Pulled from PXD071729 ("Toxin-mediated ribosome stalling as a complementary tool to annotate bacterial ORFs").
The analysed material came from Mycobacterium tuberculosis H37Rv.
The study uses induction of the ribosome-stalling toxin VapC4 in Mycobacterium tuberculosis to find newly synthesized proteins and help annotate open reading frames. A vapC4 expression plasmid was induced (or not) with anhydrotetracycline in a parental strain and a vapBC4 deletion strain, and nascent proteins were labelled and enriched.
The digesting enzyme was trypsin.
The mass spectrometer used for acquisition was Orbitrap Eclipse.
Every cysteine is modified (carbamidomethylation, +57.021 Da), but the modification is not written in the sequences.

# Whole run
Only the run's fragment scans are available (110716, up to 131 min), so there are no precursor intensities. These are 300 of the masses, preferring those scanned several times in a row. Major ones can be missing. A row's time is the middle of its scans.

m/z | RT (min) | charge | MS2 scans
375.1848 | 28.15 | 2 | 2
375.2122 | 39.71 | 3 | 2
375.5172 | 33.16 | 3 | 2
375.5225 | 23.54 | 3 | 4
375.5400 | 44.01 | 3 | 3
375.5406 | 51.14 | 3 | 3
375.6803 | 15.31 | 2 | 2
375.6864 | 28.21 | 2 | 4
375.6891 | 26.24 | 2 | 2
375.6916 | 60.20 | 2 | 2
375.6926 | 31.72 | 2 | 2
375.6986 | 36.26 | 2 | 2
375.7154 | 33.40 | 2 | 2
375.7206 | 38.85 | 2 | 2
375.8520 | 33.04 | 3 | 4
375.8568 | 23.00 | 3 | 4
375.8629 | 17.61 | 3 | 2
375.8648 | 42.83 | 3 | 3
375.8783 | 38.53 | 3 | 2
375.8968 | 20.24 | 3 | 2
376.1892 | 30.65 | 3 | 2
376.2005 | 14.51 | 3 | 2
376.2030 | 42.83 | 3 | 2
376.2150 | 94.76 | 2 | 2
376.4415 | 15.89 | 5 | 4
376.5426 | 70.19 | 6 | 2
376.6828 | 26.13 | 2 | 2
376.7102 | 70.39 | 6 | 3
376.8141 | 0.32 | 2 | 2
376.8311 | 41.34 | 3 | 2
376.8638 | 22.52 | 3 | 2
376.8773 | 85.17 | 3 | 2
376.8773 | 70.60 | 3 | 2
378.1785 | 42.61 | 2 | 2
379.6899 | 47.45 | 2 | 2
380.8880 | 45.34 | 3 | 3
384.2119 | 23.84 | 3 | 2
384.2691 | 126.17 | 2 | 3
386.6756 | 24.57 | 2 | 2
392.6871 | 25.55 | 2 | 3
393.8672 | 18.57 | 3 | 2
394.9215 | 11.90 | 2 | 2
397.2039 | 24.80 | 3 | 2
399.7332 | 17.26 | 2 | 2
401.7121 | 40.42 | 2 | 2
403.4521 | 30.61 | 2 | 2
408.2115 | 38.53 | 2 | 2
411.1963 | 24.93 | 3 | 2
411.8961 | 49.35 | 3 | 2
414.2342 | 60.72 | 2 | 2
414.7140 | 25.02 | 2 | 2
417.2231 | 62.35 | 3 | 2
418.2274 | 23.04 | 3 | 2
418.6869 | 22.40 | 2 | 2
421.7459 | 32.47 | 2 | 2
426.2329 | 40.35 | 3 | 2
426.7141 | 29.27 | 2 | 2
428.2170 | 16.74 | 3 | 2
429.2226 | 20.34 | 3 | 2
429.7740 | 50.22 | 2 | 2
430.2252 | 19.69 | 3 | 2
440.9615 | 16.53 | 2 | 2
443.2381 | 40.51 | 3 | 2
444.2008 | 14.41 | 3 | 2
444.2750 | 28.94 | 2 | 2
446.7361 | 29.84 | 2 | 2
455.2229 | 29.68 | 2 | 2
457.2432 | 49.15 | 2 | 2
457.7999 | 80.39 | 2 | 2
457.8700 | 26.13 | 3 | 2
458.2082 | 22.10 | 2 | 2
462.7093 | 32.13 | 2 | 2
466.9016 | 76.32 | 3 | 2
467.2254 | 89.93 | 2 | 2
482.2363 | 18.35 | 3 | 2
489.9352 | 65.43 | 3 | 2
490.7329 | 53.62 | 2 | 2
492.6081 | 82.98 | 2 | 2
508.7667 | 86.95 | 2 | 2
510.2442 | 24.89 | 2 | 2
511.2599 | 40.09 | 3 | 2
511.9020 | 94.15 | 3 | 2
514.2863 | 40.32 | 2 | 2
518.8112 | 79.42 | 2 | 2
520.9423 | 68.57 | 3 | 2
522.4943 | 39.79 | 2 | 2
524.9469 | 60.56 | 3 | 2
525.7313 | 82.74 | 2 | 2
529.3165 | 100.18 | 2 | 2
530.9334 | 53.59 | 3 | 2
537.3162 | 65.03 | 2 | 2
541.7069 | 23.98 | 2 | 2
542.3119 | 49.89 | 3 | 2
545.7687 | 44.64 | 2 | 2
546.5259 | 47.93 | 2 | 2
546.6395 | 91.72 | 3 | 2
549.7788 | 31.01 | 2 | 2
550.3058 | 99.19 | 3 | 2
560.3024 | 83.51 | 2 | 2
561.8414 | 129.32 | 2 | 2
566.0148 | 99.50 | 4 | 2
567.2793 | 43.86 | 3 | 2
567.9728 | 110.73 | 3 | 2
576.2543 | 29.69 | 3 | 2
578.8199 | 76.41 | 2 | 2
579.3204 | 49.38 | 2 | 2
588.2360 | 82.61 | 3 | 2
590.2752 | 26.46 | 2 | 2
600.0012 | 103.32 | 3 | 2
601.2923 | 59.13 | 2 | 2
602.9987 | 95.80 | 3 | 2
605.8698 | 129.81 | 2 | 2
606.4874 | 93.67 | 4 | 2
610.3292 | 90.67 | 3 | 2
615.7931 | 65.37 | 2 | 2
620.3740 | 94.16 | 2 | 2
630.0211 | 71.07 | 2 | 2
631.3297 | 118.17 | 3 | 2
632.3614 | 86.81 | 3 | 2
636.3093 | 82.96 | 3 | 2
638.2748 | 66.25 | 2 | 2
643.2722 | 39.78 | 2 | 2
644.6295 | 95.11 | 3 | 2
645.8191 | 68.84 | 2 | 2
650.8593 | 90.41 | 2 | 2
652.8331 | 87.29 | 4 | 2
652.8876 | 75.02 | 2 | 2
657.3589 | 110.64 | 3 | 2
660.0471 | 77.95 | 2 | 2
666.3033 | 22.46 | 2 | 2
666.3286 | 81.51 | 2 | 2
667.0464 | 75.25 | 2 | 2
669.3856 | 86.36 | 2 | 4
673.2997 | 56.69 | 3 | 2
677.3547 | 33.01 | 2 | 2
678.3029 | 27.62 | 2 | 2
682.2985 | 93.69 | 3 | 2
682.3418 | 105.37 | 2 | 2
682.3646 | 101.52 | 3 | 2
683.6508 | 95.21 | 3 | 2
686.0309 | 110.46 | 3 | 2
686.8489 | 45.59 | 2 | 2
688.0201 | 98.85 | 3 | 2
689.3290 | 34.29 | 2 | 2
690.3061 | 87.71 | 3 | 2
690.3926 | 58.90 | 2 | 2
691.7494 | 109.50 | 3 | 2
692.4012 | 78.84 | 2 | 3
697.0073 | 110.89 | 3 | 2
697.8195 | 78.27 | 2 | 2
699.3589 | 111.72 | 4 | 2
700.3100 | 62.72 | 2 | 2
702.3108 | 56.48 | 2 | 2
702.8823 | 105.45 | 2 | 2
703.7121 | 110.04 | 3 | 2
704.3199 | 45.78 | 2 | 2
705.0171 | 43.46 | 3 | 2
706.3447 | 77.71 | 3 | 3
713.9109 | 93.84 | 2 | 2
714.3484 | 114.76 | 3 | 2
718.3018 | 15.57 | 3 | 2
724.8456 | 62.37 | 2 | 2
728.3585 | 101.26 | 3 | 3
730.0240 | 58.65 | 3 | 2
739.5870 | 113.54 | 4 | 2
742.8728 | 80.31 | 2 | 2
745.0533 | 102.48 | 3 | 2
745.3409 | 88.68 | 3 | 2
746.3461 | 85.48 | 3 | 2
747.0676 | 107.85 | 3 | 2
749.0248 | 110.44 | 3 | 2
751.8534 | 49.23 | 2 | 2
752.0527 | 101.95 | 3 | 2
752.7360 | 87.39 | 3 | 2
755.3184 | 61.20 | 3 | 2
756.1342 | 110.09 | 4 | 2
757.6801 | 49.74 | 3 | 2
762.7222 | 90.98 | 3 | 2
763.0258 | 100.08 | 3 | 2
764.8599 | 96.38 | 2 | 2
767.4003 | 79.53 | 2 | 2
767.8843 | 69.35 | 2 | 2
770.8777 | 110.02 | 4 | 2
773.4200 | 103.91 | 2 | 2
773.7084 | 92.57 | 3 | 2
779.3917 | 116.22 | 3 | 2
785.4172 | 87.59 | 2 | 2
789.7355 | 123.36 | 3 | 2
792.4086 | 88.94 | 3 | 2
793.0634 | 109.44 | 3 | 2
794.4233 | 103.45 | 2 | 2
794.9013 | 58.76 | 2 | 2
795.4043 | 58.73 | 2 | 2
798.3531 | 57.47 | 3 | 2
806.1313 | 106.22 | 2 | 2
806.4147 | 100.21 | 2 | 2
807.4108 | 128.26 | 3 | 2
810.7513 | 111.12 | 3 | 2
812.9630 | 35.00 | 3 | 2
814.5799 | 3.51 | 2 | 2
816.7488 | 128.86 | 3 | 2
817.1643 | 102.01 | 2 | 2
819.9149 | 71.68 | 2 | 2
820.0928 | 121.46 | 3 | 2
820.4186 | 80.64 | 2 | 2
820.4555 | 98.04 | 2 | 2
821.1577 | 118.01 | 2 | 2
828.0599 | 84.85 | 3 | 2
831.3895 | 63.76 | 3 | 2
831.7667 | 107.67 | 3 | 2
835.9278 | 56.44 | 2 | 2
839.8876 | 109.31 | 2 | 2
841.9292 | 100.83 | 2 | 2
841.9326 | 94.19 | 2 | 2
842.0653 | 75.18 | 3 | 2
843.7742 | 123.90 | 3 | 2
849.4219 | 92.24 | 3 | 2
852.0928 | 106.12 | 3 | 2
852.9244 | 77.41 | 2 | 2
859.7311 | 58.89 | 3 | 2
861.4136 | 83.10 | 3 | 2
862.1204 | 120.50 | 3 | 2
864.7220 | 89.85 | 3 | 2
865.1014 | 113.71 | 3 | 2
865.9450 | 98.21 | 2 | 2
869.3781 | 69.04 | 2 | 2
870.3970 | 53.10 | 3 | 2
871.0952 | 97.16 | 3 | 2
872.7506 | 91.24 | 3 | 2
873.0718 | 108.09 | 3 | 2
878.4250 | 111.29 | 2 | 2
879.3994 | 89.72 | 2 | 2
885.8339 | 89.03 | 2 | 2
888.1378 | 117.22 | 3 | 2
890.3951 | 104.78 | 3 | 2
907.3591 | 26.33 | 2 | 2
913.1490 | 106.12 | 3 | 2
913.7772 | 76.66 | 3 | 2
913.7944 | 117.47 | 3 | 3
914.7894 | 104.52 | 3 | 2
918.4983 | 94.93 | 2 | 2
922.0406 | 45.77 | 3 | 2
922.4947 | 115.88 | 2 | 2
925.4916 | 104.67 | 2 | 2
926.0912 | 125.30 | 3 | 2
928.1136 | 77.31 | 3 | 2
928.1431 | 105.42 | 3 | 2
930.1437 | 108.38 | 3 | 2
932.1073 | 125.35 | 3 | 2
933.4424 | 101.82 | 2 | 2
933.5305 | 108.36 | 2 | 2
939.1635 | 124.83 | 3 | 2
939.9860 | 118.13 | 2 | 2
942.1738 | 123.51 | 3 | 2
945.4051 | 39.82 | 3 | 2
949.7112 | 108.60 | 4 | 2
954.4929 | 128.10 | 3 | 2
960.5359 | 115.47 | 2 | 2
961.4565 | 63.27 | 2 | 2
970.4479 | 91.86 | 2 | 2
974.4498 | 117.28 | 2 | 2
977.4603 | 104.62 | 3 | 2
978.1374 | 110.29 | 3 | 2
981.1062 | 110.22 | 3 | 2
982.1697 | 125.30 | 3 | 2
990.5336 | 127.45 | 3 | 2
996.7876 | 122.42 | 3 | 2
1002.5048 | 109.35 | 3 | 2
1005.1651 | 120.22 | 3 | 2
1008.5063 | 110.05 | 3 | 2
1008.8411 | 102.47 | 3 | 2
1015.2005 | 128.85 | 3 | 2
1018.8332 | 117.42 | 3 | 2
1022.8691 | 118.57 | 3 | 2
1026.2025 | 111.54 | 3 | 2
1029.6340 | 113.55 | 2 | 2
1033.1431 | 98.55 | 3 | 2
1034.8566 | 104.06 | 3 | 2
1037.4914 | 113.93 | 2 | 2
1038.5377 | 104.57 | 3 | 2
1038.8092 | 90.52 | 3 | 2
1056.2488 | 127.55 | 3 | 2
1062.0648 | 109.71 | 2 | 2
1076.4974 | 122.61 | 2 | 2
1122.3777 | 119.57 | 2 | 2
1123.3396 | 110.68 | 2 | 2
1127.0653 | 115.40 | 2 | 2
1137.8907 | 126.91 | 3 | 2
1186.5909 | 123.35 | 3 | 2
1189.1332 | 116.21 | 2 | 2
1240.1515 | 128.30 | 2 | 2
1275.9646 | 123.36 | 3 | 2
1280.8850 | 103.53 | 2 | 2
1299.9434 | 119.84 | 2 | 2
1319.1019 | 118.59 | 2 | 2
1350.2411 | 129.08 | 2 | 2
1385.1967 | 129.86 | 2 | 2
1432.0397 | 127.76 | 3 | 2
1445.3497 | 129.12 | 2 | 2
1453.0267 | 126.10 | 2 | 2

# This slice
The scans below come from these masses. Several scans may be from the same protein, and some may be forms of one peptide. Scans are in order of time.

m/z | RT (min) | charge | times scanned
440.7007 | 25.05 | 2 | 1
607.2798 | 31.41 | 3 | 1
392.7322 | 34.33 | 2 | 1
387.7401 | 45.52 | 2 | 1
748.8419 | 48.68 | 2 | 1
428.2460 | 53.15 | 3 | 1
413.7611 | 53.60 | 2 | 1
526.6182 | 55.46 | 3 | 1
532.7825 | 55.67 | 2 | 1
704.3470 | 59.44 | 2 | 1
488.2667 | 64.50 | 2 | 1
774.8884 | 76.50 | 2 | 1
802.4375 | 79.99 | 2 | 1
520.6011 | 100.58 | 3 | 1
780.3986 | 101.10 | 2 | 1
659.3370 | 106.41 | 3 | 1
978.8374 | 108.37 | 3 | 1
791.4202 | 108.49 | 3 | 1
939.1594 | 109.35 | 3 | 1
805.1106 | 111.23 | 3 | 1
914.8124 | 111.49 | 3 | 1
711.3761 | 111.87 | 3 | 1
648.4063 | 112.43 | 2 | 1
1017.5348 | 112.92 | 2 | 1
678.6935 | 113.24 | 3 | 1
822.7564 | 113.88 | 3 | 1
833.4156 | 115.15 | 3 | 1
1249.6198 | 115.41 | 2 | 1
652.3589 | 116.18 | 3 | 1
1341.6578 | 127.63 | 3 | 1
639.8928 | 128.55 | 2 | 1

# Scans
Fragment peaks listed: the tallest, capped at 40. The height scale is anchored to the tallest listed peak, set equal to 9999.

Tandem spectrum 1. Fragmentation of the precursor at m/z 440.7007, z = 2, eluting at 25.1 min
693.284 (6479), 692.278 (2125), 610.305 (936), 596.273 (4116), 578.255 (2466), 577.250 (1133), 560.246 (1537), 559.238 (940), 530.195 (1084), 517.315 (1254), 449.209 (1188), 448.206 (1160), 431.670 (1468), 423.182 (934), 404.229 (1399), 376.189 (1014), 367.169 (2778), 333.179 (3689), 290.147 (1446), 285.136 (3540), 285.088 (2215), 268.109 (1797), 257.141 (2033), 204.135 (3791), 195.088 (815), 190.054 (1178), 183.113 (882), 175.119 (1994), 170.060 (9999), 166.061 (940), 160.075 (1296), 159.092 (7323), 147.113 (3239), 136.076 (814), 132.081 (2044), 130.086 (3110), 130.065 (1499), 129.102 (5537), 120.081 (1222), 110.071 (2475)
Proposed sequence: FHGYGDGK
ID confidence: very strong
Close rivals: none found
Ions assigned:
imm(H) 110.071
imm(F) 120.081
y1-H2O 129.102
y1-NH3 130.086
imm(Y) 136.076
y1 147.113
y2 204.135
a2 257.141
b2 285.136
y7++ 367.169
y4 376.189
y6-H2O 578.255
y6 596.273
Apparently also in the isolation window: WDEDGEK, charge 2, m/z 439.68; its peaks: y3 333.179, y4 448.206, y5 577.250, y6 692.278

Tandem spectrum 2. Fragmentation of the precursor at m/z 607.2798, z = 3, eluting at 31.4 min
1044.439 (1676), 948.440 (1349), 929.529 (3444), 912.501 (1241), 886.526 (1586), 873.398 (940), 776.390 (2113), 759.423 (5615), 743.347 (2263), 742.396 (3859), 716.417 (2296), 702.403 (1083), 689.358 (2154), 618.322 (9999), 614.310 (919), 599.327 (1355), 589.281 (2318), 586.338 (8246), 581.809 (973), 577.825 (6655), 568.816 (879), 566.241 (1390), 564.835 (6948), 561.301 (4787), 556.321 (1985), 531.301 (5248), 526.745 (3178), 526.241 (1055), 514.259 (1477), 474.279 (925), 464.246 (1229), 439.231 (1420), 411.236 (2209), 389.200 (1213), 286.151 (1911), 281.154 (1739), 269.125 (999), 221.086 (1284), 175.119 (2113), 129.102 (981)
Proposed sequence: MTRPGAEEGDSAGPTSTR
ID confidence: very strong
Close rivals: none found
Ions assigned:
y1 175.119
y5++ 281.154
b3 389.200
y4 464.246
b5-NH3 526.241
y5 561.301
b11++ 566.241
b6 614.310
y6 618.322
y7 689.358
b7 743.347
y8 776.390
y10 948.440
b10 1044.439

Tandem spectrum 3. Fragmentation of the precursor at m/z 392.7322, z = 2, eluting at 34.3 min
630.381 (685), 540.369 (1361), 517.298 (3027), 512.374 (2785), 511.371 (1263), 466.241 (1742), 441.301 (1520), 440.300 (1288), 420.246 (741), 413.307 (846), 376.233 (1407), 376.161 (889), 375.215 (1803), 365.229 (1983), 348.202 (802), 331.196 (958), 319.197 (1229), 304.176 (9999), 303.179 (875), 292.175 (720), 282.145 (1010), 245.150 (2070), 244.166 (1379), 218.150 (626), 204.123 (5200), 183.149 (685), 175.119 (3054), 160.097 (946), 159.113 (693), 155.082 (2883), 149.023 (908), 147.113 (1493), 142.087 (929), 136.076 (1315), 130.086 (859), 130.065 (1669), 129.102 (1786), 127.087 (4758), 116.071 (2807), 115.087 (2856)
Proposed sequence: GPLPTTAK
ID confidence: very strong
Close rivals: none found
Ions assigned:
a2 127.087
y1-H2O 129.102
y1-NH3 130.086
y1 147.113
b2 155.082
y2 218.150
y3 319.197
y4 420.246
y5 517.298
y6 630.381

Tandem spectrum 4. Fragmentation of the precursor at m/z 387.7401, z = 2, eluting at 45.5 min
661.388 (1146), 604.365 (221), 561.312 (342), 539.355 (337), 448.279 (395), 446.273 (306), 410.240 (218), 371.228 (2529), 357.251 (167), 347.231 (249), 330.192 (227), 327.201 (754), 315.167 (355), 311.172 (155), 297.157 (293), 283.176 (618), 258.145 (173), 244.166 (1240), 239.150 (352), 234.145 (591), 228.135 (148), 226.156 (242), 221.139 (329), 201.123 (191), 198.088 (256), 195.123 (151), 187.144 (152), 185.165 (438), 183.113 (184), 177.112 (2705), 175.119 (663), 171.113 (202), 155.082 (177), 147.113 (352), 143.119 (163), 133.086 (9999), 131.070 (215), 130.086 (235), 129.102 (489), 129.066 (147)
Proposed sequence: LGGVTLSK
ID confidence: very strong
Close rivals: none found
Ions assigned:
y1-H2O 129.102
y1-NH3 130.086
a2 143.119
y1 147.113
b2 171.113
b3 228.135
y2 234.145
b4 327.201
y3 347.231
b5-H2O 410.240
y4 448.279
y6 604.365
y7 661.388

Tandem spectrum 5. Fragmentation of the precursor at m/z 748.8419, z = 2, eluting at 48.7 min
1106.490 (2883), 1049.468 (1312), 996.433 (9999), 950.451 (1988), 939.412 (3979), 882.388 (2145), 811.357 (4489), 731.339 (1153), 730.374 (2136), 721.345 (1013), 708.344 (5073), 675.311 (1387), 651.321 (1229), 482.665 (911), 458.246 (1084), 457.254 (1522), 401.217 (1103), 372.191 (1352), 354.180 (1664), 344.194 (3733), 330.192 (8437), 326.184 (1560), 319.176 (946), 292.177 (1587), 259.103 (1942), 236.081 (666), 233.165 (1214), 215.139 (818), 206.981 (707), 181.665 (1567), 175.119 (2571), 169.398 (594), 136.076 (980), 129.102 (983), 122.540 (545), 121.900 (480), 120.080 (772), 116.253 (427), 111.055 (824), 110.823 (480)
Proposed sequence: unassigned

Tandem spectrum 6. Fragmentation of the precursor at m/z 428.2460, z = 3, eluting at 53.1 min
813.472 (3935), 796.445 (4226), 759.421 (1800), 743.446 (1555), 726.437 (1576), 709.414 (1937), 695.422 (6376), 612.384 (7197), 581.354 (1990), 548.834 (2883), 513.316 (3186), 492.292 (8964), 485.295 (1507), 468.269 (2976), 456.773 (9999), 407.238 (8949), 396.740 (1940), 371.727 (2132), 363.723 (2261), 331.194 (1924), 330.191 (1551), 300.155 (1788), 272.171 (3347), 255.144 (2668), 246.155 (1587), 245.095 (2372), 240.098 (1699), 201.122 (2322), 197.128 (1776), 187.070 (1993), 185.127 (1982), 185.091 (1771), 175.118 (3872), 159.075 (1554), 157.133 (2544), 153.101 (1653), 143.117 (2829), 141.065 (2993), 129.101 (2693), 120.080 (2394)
Proposed sequence: ADLAVSGAIGRPR
ID confidence: very strong
Close rivals: none found
Ions assigned:
internal LA-CO 157.133
a2 159.075
y1 175.118
internal LA 185.127
b2 187.070
y2-NH3 255.144
y2 272.171
b3 300.155
y7++ 363.723
y8++ 407.238
y9++ 456.773
y4-NH3 468.269
y4 485.295
y10++ 492.292
y11++ 548.834
y5-NH3 581.354
y7-NH3 709.414
y7 726.437
y8-NH3 796.445
y8 813.472

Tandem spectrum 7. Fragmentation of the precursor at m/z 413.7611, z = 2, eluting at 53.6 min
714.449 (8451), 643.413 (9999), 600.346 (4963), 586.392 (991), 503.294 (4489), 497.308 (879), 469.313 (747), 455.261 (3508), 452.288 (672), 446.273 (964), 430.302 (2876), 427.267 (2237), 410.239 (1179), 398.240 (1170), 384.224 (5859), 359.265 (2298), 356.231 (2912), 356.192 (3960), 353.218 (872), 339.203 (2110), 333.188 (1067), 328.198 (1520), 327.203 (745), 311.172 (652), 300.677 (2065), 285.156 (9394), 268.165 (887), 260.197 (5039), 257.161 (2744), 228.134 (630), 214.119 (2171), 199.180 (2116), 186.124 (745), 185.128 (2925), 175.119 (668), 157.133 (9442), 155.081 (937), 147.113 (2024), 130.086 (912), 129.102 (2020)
Proposed sequence: IIPGIASR
ID confidence: strong
Close rivals: none found
Ions assigned:
y1 175.119
a2 199.180
y6++ 300.677
y3 333.188
y4 446.273
y5 503.294
y6 600.346
Apparently also in the isolation window: LAGGVAVIK, charge 2, m/z 414.27; its peaks: y1 147.113, b2 185.128, y2 260.197, y3 359.265, b5 398.240, y4 430.302, y6 586.392, y7 643.413, y8 714.449

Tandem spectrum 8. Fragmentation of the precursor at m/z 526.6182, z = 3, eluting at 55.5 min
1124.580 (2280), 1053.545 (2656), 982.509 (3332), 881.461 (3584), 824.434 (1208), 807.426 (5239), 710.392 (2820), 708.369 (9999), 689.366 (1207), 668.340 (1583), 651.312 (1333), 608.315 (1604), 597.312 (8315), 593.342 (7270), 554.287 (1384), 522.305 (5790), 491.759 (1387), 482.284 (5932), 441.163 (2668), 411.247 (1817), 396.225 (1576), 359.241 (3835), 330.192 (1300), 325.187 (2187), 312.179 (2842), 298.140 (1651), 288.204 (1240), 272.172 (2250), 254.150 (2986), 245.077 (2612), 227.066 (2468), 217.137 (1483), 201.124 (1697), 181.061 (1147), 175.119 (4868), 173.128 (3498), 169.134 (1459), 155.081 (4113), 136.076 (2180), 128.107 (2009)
Proposed sequence: VTPGVAATGNLDAVHR
ID confidence: very strong
Close rivals: none found
Ions assigned:
internal PG 155.081
a2 173.128
y1 175.119
b2 201.124
internal PGV 254.150
y2 312.179
internal PGVA 325.187
internal PGVAA 396.225
y3 411.247
y4 482.284
y9++ 491.759
y11-NH3++ 554.287
y5 597.312
y14++ 689.366
y6 710.392
y7 824.434
y8 881.461
y9 982.509
y10 1053.545
y11 1124.580
Apparently also in the isolation window: EDVDAYALR, charge 2, m/z 526.26; its peaks: b2 245.077, y2 288.204, y3 359.241, y4 522.305, y5 593.342, y6 708.369

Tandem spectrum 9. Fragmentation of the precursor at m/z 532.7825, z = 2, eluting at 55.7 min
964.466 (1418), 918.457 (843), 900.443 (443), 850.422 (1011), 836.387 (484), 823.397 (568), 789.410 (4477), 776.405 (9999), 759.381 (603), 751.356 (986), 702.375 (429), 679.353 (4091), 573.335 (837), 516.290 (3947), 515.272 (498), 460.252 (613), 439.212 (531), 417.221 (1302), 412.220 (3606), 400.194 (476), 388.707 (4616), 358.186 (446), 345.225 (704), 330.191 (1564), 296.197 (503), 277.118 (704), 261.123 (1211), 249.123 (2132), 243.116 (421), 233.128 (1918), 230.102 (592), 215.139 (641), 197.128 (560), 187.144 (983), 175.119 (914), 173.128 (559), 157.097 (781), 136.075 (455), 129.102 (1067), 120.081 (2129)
Proposed sequence: LTVMAHPPAAG
ID confidence: strong
Close rivals: none found
Ions assigned:
a2 187.144
b2-H2O 197.128
b2 215.139
b3-H2O 296.197
y5 412.220
internal VMAH 439.212
b5 516.290
y8 751.356
y9 850.422
Apparently also in the isolation window: FESEIDAVR, charge 2, m/z 533.26; its peaks: y1 175.119, b2 277.118, y3 345.225, y4 460.252, y5 573.335, y6 702.375, y7 789.410, y8 918.457

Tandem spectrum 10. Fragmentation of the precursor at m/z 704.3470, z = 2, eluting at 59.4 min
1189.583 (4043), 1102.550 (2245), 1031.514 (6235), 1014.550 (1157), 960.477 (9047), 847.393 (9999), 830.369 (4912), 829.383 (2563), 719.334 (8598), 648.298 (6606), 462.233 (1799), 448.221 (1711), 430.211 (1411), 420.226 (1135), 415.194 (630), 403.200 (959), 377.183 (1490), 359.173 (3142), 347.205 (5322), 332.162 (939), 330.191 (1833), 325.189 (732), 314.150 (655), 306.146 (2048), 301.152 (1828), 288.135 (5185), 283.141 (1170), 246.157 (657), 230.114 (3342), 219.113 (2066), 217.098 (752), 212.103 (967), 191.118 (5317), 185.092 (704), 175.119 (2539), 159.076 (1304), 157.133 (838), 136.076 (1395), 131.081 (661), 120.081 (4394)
Proposed sequence: AFSAAIQAGEDTAR
ID confidence: very strong
Close rivals: none found
Ions assigned:
imm(F) 120.081
internal SA-CO 131.081
internal SA 159.076
y1 175.119
a2 191.118
internal SAA-H2O 212.103
b2 219.113
internal SAA 230.114
y2 246.157
b3-H2O 288.135
b3 306.146
y3 347.205
b4-H2O 359.173
b4 377.183
y8-H2O++ 415.194
a5 420.226
b5-H2O 430.211
b5 448.221
y4 462.233
y6 648.298
y7 719.334
y8-H2O 829.383
y8-NH3 830.369
y8 847.393
y9 960.477
y10 1031.514
y11 1102.550
y12 1189.583

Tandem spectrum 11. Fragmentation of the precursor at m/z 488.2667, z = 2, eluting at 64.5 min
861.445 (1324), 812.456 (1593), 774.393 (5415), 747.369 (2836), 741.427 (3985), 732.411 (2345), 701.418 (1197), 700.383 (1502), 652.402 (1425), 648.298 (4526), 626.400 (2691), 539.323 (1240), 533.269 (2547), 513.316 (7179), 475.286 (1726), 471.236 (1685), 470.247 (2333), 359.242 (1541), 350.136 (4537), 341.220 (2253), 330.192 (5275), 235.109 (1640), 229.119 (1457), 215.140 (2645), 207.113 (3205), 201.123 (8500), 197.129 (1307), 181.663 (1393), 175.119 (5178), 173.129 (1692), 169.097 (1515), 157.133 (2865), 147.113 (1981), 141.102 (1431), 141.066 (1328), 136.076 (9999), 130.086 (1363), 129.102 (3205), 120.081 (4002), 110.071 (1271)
Proposed sequence: YADPLGALR
ID confidence: moderate
Close rivals: YADLPGALR - very weak
Ions assigned (first sequence):
imm(Y) 136.076
y1 175.119
a2 207.113
b2 235.109
b3 350.136
y3 359.242
y6 626.400
y7 741.427
y8 812.456

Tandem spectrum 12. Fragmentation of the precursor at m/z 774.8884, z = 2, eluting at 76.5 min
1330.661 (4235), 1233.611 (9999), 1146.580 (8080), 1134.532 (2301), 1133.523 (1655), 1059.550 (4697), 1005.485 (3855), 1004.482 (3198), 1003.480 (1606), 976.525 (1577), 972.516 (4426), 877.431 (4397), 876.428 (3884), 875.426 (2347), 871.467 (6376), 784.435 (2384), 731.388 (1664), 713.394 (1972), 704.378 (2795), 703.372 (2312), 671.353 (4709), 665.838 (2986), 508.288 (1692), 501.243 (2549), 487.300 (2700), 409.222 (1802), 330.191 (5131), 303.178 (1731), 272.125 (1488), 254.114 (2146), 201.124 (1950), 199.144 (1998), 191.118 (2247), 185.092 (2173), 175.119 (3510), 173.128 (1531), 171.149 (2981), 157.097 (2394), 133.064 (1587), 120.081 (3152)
Proposed sequence: FAPSSSTSLYVYAR
ID confidence: very strong
Close rivals: none found
Ions assigned:
imm(F) 120.081
internal PS-CO 157.097
internal SL-CO 173.128
y1 175.119
internal PS 185.092
a2 191.118
internal SL 201.124
internal PSS-H2O 254.114
internal PSS 272.125
y3 409.222
y4 508.288
y12++ 665.838
y5 671.353
y6 784.435
y7 871.467
y8 972.516
y9 1059.550
y10 1146.580
y11 1233.611
y12 1330.661

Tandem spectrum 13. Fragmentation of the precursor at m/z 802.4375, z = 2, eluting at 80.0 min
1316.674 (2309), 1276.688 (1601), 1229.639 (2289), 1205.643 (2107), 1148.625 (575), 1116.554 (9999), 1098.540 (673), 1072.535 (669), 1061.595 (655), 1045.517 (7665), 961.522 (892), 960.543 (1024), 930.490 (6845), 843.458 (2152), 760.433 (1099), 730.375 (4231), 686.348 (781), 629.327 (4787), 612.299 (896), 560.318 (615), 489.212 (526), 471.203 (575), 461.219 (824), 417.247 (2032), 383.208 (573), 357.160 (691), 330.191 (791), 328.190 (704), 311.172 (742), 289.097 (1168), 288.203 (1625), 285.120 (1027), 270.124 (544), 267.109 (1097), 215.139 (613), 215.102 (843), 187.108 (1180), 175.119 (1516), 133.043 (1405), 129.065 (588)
Proposed sequence: DVIAGSTSLSIATVNR
ID confidence: very strong
Close rivals: none found
Ions assigned:
y1 175.119
a2 187.108
b2 215.102
b3 328.190
y5 560.318
y7 760.433
y9 960.543
y10 1061.595
y11 1148.625
y12 1205.643
y13 1276.688
Apparently also in the isolation window: AGCSLADSITPDELR, charge 2, m/z 802.88; its peaks: b2 129.065, y2 288.203, b3 289.097, y3 417.247, b5 489.212, y5 629.327, y6 730.375, y7 843.458, y8 930.490, y9 1045.517, y10 1116.554, y11 1229.639, y12 1316.674

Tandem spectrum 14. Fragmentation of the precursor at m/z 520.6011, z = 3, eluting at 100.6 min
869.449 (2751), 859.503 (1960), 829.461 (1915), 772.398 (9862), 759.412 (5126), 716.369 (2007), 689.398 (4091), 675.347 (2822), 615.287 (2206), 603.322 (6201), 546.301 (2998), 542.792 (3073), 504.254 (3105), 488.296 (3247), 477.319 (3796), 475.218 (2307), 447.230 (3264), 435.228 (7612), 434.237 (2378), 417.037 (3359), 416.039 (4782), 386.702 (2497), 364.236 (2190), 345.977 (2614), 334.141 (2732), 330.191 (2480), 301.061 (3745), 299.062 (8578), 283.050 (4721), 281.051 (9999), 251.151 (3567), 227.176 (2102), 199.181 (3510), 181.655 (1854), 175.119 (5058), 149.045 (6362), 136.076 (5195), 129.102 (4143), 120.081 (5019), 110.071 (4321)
Proposed sequence: MDFALLPPEVNSAR
ID confidence: strong
Close rivals: none found
Ions assigned:
imm(F) 120.081
y1 175.119
internal DFA 334.141
y7++ 386.702
y8++ 435.228
y4 447.230
y5 546.301
y6 675.347
y7 772.398
y8 869.449

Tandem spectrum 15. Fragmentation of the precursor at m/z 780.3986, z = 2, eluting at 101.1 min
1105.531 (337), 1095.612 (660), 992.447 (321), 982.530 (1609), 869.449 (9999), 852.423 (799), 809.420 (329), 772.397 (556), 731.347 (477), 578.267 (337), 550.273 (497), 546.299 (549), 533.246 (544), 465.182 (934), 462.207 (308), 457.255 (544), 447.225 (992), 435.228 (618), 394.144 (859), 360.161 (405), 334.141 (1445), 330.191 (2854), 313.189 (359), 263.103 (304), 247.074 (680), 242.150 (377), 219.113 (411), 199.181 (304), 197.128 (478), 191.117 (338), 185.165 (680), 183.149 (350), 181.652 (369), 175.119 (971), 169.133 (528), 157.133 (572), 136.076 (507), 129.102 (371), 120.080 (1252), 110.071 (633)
The same neutral mass as scan 14, at another charge. Recurring here: scan 14's y1, y4, y5, y7, y8 and y8++.
Proposed sequence: MDFALLPPEVNSAR
ID confidence: very strong
Close rivals: none found
Ions assigned:
imm(F) 120.080
y1 175.119
internal FA-CO 191.117
internal FA 219.113
b2 247.074
internal DF 263.103
internal DFA 334.141
b3 394.144
y8++ 435.228
y4 447.225
b4 465.182
y5 546.299
a5 550.273
b5 578.267
y7 772.397
y8-NH3 852.423
y8 869.449
y9 982.530
y10 1095.612

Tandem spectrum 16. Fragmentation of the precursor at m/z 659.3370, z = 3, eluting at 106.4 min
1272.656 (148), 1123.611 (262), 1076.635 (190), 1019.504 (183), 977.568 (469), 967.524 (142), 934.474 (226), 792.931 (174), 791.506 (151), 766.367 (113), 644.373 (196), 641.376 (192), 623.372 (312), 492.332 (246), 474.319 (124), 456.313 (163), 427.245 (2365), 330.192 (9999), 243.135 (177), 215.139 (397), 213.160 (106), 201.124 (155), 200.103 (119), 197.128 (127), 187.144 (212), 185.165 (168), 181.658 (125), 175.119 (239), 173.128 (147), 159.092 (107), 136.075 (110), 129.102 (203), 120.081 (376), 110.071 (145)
Proposed sequence: unassigned

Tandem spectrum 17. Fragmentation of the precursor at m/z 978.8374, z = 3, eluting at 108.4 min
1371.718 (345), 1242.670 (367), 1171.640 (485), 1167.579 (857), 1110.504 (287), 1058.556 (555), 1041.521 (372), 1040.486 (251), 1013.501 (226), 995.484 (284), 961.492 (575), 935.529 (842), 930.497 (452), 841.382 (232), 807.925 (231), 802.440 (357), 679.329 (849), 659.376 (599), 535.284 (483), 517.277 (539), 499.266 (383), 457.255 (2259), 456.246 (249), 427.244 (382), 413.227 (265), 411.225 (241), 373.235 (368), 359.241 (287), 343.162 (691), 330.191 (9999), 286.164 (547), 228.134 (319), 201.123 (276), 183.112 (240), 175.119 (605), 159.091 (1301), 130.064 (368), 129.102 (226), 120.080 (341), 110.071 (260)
Proposed sequence: VRPDLDGNQIM[+15.9949]AVLDIPAGPQVGEAWR at M+1
ID confidence: very weak
Close rivals: none found
Ions assigned:
b2-NH3++ 120.080
imm(W) 159.091
y1 175.119
b6-NH3 679.329
y18-NH3++ 961.492
b9 995.484
y11 1167.579

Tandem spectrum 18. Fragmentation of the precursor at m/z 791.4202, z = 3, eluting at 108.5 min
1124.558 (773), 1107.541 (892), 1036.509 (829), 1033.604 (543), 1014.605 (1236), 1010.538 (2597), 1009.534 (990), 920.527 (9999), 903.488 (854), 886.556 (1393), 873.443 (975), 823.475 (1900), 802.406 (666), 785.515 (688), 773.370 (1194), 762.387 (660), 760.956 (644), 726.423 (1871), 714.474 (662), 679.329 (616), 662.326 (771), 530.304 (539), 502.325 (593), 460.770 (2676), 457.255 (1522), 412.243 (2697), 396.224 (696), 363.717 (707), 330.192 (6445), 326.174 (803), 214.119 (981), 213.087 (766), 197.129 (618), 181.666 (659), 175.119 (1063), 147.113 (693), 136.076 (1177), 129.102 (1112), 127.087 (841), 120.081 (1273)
Proposed sequence: AAALAFEQAYAMTLPPPVVAANR
ID confidence: very strong
Close rivals: none found
Ions assigned:
imm(F) 120.081
imm(Y) 136.076
y1 175.119
internal PV 197.129
b3 214.119
y7++ 363.717
y8++ 412.243
y9++ 460.770
y5 530.304
y7 726.423
b8 802.406
y8 823.475
b9 873.443
y9-NH3 903.488
y9 920.527
y10 1033.604
b10 1036.509
b11 1107.541

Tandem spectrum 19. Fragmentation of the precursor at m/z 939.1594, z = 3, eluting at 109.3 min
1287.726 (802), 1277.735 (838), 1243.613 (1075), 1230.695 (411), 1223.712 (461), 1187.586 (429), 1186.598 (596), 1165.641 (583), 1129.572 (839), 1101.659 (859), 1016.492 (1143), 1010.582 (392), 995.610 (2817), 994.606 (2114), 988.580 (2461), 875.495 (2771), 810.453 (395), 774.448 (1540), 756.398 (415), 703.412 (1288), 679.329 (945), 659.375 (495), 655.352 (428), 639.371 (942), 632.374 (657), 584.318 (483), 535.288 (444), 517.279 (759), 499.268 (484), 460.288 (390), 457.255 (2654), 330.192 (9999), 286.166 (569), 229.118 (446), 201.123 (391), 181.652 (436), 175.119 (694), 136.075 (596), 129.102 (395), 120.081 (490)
Proposed sequence: YVIHAATMELGGPTSGEIITAATAATLR
ID confidence: very strong
Close rivals: none found
Ions assigned:
imm(Y) 136.075
y1 175.119
y4 460.288
b5 584.318
y6 632.374
b6 655.352
y7 703.412
b7 756.398
y8 774.448
y9 875.495
y10 988.580
b9 1016.492
y11 1101.659
b10 1129.572
b11 1186.598
y12 1230.695
b12 1243.613
y13 1287.726

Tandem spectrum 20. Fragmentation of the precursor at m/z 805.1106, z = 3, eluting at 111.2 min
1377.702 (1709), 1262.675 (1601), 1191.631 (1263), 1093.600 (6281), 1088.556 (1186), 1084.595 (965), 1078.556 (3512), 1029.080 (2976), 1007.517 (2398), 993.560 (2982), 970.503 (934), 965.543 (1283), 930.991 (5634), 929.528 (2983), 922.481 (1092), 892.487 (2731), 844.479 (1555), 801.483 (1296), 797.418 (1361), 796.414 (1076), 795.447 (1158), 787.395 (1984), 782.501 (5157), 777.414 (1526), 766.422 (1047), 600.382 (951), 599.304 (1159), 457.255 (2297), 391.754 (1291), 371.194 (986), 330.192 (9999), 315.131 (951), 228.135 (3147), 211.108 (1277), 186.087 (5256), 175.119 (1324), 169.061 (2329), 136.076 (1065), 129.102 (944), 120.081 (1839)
Proposed sequence: VQEAGAGIVSLSGLYADPLGALRR
ID confidence: strong
Close rivals: none found
Ions assigned:
imm(Y) 136.076
y1 175.119
internal GAG 186.087
b2-NH3 211.108
b2 228.135
y7++ 391.754
y7 782.501
y16++ 844.479
y18++ 929.528
y20++ 993.560
y21++ 1029.080
y22-H2O++ 1084.595
y22++ 1093.600

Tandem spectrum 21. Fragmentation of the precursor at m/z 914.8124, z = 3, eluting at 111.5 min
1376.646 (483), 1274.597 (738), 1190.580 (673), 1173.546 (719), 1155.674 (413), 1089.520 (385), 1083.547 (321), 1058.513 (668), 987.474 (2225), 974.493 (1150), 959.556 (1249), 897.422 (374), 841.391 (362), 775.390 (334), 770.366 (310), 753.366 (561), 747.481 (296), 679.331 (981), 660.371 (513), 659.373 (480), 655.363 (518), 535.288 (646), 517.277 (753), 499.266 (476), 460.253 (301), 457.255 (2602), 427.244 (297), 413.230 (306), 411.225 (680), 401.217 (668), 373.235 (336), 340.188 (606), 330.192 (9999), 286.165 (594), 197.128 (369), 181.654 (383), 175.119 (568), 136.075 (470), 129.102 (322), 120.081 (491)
Proposed sequence: KLGITIDFAPVVDVTDAPDDTVIGDR
ID confidence: strong
Close rivals: none found
Ions assigned:
imm(F) 120.081
y1 175.119
internal PVVD 411.225
y4 460.253
y6 660.371
y7 775.390
b9 959.556
y9 987.474
y10 1058.513
b21-H2O++ 1083.547
b11 1155.674
y11 1173.546
y12 1274.597

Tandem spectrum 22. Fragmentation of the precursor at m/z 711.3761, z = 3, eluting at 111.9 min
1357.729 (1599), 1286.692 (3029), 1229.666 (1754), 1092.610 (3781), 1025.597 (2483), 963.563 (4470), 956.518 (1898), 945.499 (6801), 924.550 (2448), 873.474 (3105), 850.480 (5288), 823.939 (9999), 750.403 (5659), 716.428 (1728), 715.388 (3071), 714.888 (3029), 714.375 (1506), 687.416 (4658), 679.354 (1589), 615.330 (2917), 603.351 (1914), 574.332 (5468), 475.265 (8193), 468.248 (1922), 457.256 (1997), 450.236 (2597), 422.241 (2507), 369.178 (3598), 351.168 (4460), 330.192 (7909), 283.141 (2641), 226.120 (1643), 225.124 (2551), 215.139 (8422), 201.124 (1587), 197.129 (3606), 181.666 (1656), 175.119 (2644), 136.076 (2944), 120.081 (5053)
Proposed sequence: ELGSVFAAAGHELYLVGGSVR
ID confidence: very strong
Close rivals: none found
Ions assigned:
imm(F) 120.081
imm(Y) 136.076
y1 175.119
a2 215.139
b2-H2O 225.124
b4-H2O 369.178
y5-H2O 457.256
b5-H2O 468.248
y5 475.265
y6 574.332
y7 687.416
y14++ 714.888
y14++ isotope 715.388
y15++ 750.403
y16++ 823.939
y8 850.480
y17++ 873.474
y19++ 945.499
y9 963.563
y10 1092.610
y11 1229.666
y12 1286.692
y13 1357.729

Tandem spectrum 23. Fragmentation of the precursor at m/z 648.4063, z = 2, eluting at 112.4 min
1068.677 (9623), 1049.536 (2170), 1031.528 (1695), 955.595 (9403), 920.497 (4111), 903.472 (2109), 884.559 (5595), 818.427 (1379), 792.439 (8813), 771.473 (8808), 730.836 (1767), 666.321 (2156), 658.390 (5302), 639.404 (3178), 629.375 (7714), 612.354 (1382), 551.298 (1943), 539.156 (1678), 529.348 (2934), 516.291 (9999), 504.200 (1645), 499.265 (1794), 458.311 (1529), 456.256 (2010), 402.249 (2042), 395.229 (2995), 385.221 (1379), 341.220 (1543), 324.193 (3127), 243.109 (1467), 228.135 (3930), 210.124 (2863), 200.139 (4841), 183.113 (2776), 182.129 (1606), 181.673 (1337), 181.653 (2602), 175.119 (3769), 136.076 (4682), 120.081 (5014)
Proposed sequence: QVIALLEAGLLR
ID confidence: very strong
Close rivals: none found
Ions assigned:
y1 175.119
a2 200.139
b2-H2O 210.124
b2 228.135
b3-NH3 324.193
b3 341.220
b4-NH3 395.229
y4 458.311
y5 529.348
precursor-H2O++ 639.404
y6 658.390
y7 771.473
y8 884.559
y9 955.595
y10 1068.677

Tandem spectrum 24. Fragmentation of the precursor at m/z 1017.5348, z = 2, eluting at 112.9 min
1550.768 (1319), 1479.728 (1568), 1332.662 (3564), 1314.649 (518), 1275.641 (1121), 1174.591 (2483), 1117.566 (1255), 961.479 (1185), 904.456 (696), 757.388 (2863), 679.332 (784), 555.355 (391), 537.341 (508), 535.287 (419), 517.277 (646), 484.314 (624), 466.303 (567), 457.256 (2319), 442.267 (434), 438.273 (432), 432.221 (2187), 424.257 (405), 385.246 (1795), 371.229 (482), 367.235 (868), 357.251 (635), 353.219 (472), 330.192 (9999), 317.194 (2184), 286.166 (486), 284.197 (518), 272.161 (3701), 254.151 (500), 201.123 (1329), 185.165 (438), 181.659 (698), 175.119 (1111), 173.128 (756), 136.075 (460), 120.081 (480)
Proposed sequence: SLALVAFGTGVGGFPLDDAAR
ID confidence: very strong
Close rivals: none found
Ions assigned:
imm(F) 120.081
a2 173.128
y1 175.119
b2 201.123
b3-H2O 254.151
b3 272.161
internal ALV 284.197
y3 317.194
a4 357.251
b4-H2O 367.235
b4 385.246
y4 432.221
b5-H2O 466.303
b5 484.314
b6-H2O 537.341
b6 555.355
y7 757.388
y8 904.456
y9 961.479
y11 1117.566
y12 1174.591
y13 1275.641
y14-H2O 1314.649
y14 1332.662
y15 1479.728
y16 1550.768

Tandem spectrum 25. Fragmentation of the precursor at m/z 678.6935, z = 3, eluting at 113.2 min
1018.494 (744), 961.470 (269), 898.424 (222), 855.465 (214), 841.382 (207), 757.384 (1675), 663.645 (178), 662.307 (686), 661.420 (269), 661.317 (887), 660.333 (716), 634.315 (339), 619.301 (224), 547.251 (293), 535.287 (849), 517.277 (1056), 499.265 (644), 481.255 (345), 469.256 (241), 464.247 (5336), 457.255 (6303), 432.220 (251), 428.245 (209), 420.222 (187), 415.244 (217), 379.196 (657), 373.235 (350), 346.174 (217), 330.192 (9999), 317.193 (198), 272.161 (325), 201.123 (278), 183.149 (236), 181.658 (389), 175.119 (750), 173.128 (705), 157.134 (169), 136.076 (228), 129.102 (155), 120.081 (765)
The same neutral mass as scan 24, at another charge and at about the same time. Shared peaks include that scan's b2, b3, y1, y3, y4, y7 and y9.
Proposed sequence: SLALVAFGTGVGGFPLDDAAR
ID confidence: very strong
Close rivals: none found
Ions assigned:
imm(F) 120.081
a2 173.128
y1 175.119
b2 201.123
b3 272.161
y3 317.193
y7++ 379.196
y4 432.220
y5 547.251
y6 660.333
y7 757.384
y9 961.470
y10 1018.494

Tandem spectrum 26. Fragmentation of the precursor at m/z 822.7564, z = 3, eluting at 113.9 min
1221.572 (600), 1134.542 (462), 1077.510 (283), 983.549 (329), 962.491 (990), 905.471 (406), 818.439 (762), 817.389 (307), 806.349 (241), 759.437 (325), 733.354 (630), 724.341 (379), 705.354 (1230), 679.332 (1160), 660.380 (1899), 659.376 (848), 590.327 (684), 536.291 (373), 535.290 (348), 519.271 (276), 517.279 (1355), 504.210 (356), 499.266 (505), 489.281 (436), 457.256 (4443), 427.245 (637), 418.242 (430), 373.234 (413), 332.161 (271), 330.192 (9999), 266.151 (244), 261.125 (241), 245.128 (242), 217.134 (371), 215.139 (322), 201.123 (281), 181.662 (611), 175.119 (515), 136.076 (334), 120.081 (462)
Proposed sequence: LGTLLTAMVTPFSGDGSLDTATAAR
ID confidence: very strong
Close rivals: none found
Ions assigned:
imm(F) 120.081
y1 175.119
internal PFS 332.161
y4 418.242
y5 489.281
internal PFSGD 504.210
y6 590.327
y7 705.354
y15-H2O++ 724.341
y15++ 733.354
y8 818.439
y9 905.471
y10 962.491
y11 1077.510
y12 1134.542
y13 1221.572

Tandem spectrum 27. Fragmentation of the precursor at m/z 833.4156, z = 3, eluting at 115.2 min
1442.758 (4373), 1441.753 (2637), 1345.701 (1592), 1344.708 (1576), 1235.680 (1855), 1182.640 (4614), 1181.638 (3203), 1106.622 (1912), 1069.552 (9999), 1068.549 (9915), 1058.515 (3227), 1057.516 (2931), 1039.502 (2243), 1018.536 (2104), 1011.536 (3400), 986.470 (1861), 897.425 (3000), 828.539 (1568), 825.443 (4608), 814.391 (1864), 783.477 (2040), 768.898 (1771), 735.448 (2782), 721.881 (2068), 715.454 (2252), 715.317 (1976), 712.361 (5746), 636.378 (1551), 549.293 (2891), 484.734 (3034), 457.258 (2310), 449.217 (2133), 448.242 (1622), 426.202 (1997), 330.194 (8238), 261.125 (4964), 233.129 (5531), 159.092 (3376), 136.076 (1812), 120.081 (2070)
Proposed sequence: GPAAESMAVTAAPYIGWLYTTAEK
ID confidence: very strong
Close rivals: none found
Ions assigned:
imm(Y) 136.076
imm(W) 159.092
internal PY-CO 233.129
internal PY 261.125
b5 426.202
y4 448.242
y5 549.293
y6 712.361
b8 715.317
b9 814.391
y7 825.443
b10-H2O 897.425
b11 986.470
y8 1011.536
b12-H2O 1039.502
b12 1057.516
b12 isotope 1058.515
y9 1068.549
y9 isotope 1069.552
y10 1181.638
y10 isotope 1182.640
y11 1344.708
y11 isotope 1345.701
y12 1441.753
y12 isotope 1442.758

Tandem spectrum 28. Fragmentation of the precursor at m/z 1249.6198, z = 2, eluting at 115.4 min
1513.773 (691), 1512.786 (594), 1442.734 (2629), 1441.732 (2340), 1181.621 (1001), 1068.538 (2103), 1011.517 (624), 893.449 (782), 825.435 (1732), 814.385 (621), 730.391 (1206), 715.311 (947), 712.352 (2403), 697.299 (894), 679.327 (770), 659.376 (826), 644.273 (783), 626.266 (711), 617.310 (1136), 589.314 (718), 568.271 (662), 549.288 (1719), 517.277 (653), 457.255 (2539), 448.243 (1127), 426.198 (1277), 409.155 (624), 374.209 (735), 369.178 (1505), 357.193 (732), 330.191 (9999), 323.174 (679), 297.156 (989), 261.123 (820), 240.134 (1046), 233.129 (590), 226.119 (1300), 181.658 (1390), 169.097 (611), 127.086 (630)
The same neutral mass as scan 27, at another charge and at about the same time. Recurring here: scan 27's y4, y5, y6, y7, y8, y9, y10 and y12.
Proposed sequence: GPAAESMAVTAAPYIGWLYTTAEK
ID confidence: very strong
Close rivals: none found
Ions assigned:
a2 127.086
internal PA 169.097
b3 226.119
internal PY-CO 233.129
internal PAA 240.134
internal PY 261.123
b4 297.156
internal IGW 357.193
internal PAAE 369.178
internal PYI 374.209
b5 426.198
y4 448.243
y5 549.288
internal PYIGW 617.310
b7-H2O 626.266
b7 644.273
b8-H2O 697.299
y6 712.352
b8 715.311
internal PYIGWL 730.391
b9 814.385
y7 825.435
y8 1011.517
y9 1068.538
y10 1181.621
y12 1441.732
y12 isotope 1442.734
y13 1512.786

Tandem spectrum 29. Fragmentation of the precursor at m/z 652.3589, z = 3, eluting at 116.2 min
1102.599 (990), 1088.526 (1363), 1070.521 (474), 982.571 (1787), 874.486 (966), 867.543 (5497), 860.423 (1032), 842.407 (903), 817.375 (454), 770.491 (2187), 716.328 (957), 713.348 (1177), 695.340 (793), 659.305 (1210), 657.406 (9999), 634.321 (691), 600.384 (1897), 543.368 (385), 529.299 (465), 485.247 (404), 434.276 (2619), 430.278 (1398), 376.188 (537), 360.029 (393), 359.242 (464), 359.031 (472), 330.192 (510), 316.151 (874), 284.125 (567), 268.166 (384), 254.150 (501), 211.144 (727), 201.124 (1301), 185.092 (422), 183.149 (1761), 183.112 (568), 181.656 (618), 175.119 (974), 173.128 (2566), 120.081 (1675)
Proposed sequence: VTATGPGEFLDPLGGLAALR
ID confidence: very strong
Close rivals: none found
Ions assigned:
imm(F) 120.081
a2 173.128
y1 175.119
b2-H2O 183.112
internal PL-CO 183.149
b2 201.124
internal PL 211.144
b3-H2O 254.150
internal PLG 268.166
internal PGE 284.125
y3 359.242
internal FLD 376.188
y4 430.278
y9++ 434.276
y5 543.368
y6 600.384
y7 657.406
internal PGEFLD 659.305
b8-H2O 695.340
b8 713.348
y8 770.491
b9-H2O 842.407
b9 860.423
y9 867.543
y10 982.571
b11-H2O 1070.521
b11 1088.526

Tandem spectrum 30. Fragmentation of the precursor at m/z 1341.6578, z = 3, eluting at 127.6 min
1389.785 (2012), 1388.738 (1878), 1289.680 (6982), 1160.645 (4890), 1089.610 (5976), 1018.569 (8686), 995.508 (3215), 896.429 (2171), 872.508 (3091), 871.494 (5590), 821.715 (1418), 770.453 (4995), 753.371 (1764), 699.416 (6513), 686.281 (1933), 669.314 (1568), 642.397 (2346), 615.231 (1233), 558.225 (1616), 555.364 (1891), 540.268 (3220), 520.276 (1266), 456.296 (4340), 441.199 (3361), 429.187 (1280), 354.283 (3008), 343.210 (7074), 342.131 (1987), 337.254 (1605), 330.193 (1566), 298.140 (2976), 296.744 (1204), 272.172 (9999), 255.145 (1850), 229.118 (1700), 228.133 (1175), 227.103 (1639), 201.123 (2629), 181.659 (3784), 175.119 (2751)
Proposed sequence: DLLNPDEVVVGGQAFTEYPEAMEQVEAAFTAGSVLAPR at M+2
ID confidence: strong
Close rivals: none found
Ions assigned:
y1 175.119
a2 201.123
internal PE 227.103
internal LN 228.133
b2 229.118
y2-NH3 255.145
y2 272.172
internal PEA 298.140
internal PDE 342.131
y3 343.210
internal PDEV 441.199
y4 456.296
internal PDEVV 540.268
y5 555.364
internal PEAME 558.225
y6 642.397
internal PEAMEQ 686.281
y7 699.416
y8 770.453
y9 871.494
b8 896.429
b9 995.508
y10 1018.569
y11 1089.610
y12 1160.645
y13 1289.680

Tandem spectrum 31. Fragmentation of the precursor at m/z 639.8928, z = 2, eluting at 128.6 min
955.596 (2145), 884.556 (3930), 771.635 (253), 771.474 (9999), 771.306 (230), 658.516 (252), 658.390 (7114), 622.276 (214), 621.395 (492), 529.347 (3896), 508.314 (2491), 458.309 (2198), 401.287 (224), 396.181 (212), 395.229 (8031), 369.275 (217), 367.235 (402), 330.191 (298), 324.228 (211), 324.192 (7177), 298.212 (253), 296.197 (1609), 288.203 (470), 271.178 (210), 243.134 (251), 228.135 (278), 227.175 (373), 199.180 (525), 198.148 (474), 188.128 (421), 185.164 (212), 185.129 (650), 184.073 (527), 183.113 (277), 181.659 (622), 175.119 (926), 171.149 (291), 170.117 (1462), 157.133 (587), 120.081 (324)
Against scan 23, this peptide measures about 17.03 Da lighter. Recurring here: that scan's y1, y4, y5, y6, y7, y8 and y9. Shifted by that mass: scan 23's b3 to 324.192.
Proposed sequence: [-17.0265]-QVIALLEAGLLR
ID confidence: very strong
Close rivals: none found
Ions assigned:
internal IA-CO 157.133
y1 175.119
a2 183.113
internal IA 185.129
internal LL-CO 199.180
internal LL 227.175
internal LE 243.134
y2-NH3 271.178
y2 288.203
a3 296.197
internal IAL 298.212
b3 324.192
a4 367.235
b4 395.229
y3 401.287
y4 458.309
b5 508.314
y5 529.347
b6 621.395
y6 658.390
y7 771.474
y8 884.556
y9 955.596

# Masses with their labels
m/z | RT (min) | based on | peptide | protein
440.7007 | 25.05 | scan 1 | FHGYGDGK | pcnA
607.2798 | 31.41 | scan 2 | MTRPGAEEGDSAGPTSTR | Conserved protein (I6X8G2)
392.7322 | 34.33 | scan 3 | GPLPTTAK | Rv2219
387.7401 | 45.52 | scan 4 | LGGVTLSK | dapA
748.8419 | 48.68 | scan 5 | no label | -
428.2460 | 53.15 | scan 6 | ADLAVSGAIGRPR | Rv0485
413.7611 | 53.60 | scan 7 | IIPGIASR | Rv0485
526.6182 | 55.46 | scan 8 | VTPGVAATGNLDAVHR | Rv2219
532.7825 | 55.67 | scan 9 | LTVMAHPPAAG | PPE51
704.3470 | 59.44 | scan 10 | AFSAAIQAGEDTAR | Rv1899c (or a close relative)
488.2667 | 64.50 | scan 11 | YADPLGALR (uncertain) | Rv0485, if the peptide is right
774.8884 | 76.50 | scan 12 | FAPSSSTSLYVYAR | Rv0485
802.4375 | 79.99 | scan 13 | DVIAGSTSLSIATVNR | Rv0485
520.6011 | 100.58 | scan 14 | MDFALLPPEVNSAR | PPE51
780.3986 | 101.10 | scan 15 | MDFALLPPEVNSAR | PPE51
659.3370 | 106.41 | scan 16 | no label | -
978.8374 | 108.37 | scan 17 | VRPDLDGNQIM[+15.9949]AVLDIPAGPQVGEAWR at M+1 (only a guess) | pcnA, if the peptide is right
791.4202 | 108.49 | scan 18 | AAALAFEQAYAMTLPPPVVAANR | PPE51
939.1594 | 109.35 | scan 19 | YVIHAATMELGGPTSGEIITAATAATLR | Rv1899c (or a close relative)
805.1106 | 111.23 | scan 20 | VQEAGAGIVSLSGLYADPLGALRR | Rv0485
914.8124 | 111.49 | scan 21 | KLGITIDFAPVVDVTDAPDDTVIGDR | lpqI
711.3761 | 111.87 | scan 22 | ELGSVFAAAGHELYLVGGSVR | pcnA
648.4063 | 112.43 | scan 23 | QVIALLEAGLLR | Rv0485
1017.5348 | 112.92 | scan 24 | SLALVAFGTGVGGFPLDDAAR | Rv1899c (or a close relative)
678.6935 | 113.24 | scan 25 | SLALVAFGTGVGGFPLDDAAR | Rv1899c (or a close relative)
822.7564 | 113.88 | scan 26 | LGTLLTAMVTPFSGDGSLDTATAAR | dapA
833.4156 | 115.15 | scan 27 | GPAAESMAVTAAPYIGWLYTTAEK | PPE51
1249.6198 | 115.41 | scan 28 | GPAAESMAVTAAPYIGWLYTTAEK | PPE51
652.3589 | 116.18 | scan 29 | VTATGPGEFLDPLGGLAALR | pcnA
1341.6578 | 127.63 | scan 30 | DLLNPDEVVVGGQAFTEYPEAMEQVEAAFTAGSVLAPR at M+2 | Rv0485
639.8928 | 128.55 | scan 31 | [-17.0265]-QVIALLEAGLLR | Rv0485

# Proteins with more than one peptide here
- Scans 1, 22 and 29: 3 peptides of Probable poly(A) polymerase PcnA (Polynucleotide adenylyltransferase) (NTP polymerase) (RNA adenylating enzyme) (Poly(A) polymerase) (pcnA, L7N672). These scans cover residues 27-47, 142-161 and 354-361 of its 480 residues. Scan 17 may belong here too.
- Scans 3 and 8: 2 peptides of Uncharacterized protein Rv2219 (Rv2219, P9WLI1). These scans cover residues 124-139 and 232-239 of its 250 residues.
- Scans 4 and 26: 2 peptides of 4-hydroxy-tetrahydrodipicolinate synthase (dapA, P9WP25). These scans cover residues 12-36 and 254-261 of its 300 residues.
- Scans 6, 7, 12, 13, 20, 23, 30 and 31: 7 peptides of Transcriptional regulator Rv0485 (Rv0485, P9WKV1). These scans cover residues 55-82, 85-97, 229-242, 299-306, 350-387 and 398-421 of its 438 residues. Scan 11 may belong here too.
- Scans 9, 14, 15, 18, 27 and 28: 4 peptides of Transporter PPE51 (PPE51, P9WHY3). These scans cover residues 1-14, 59-82, 92-114 and 370-380 of its 380 residues.
- Scans 10, 19, 24 and 25: 3 peptides of Uncharacterized protein Rv1899c (Rv1899c, P9WK29). These scans cover residues 260-287, 296-316 and 345-358 of its 359 residues. Each could also come from a close relative.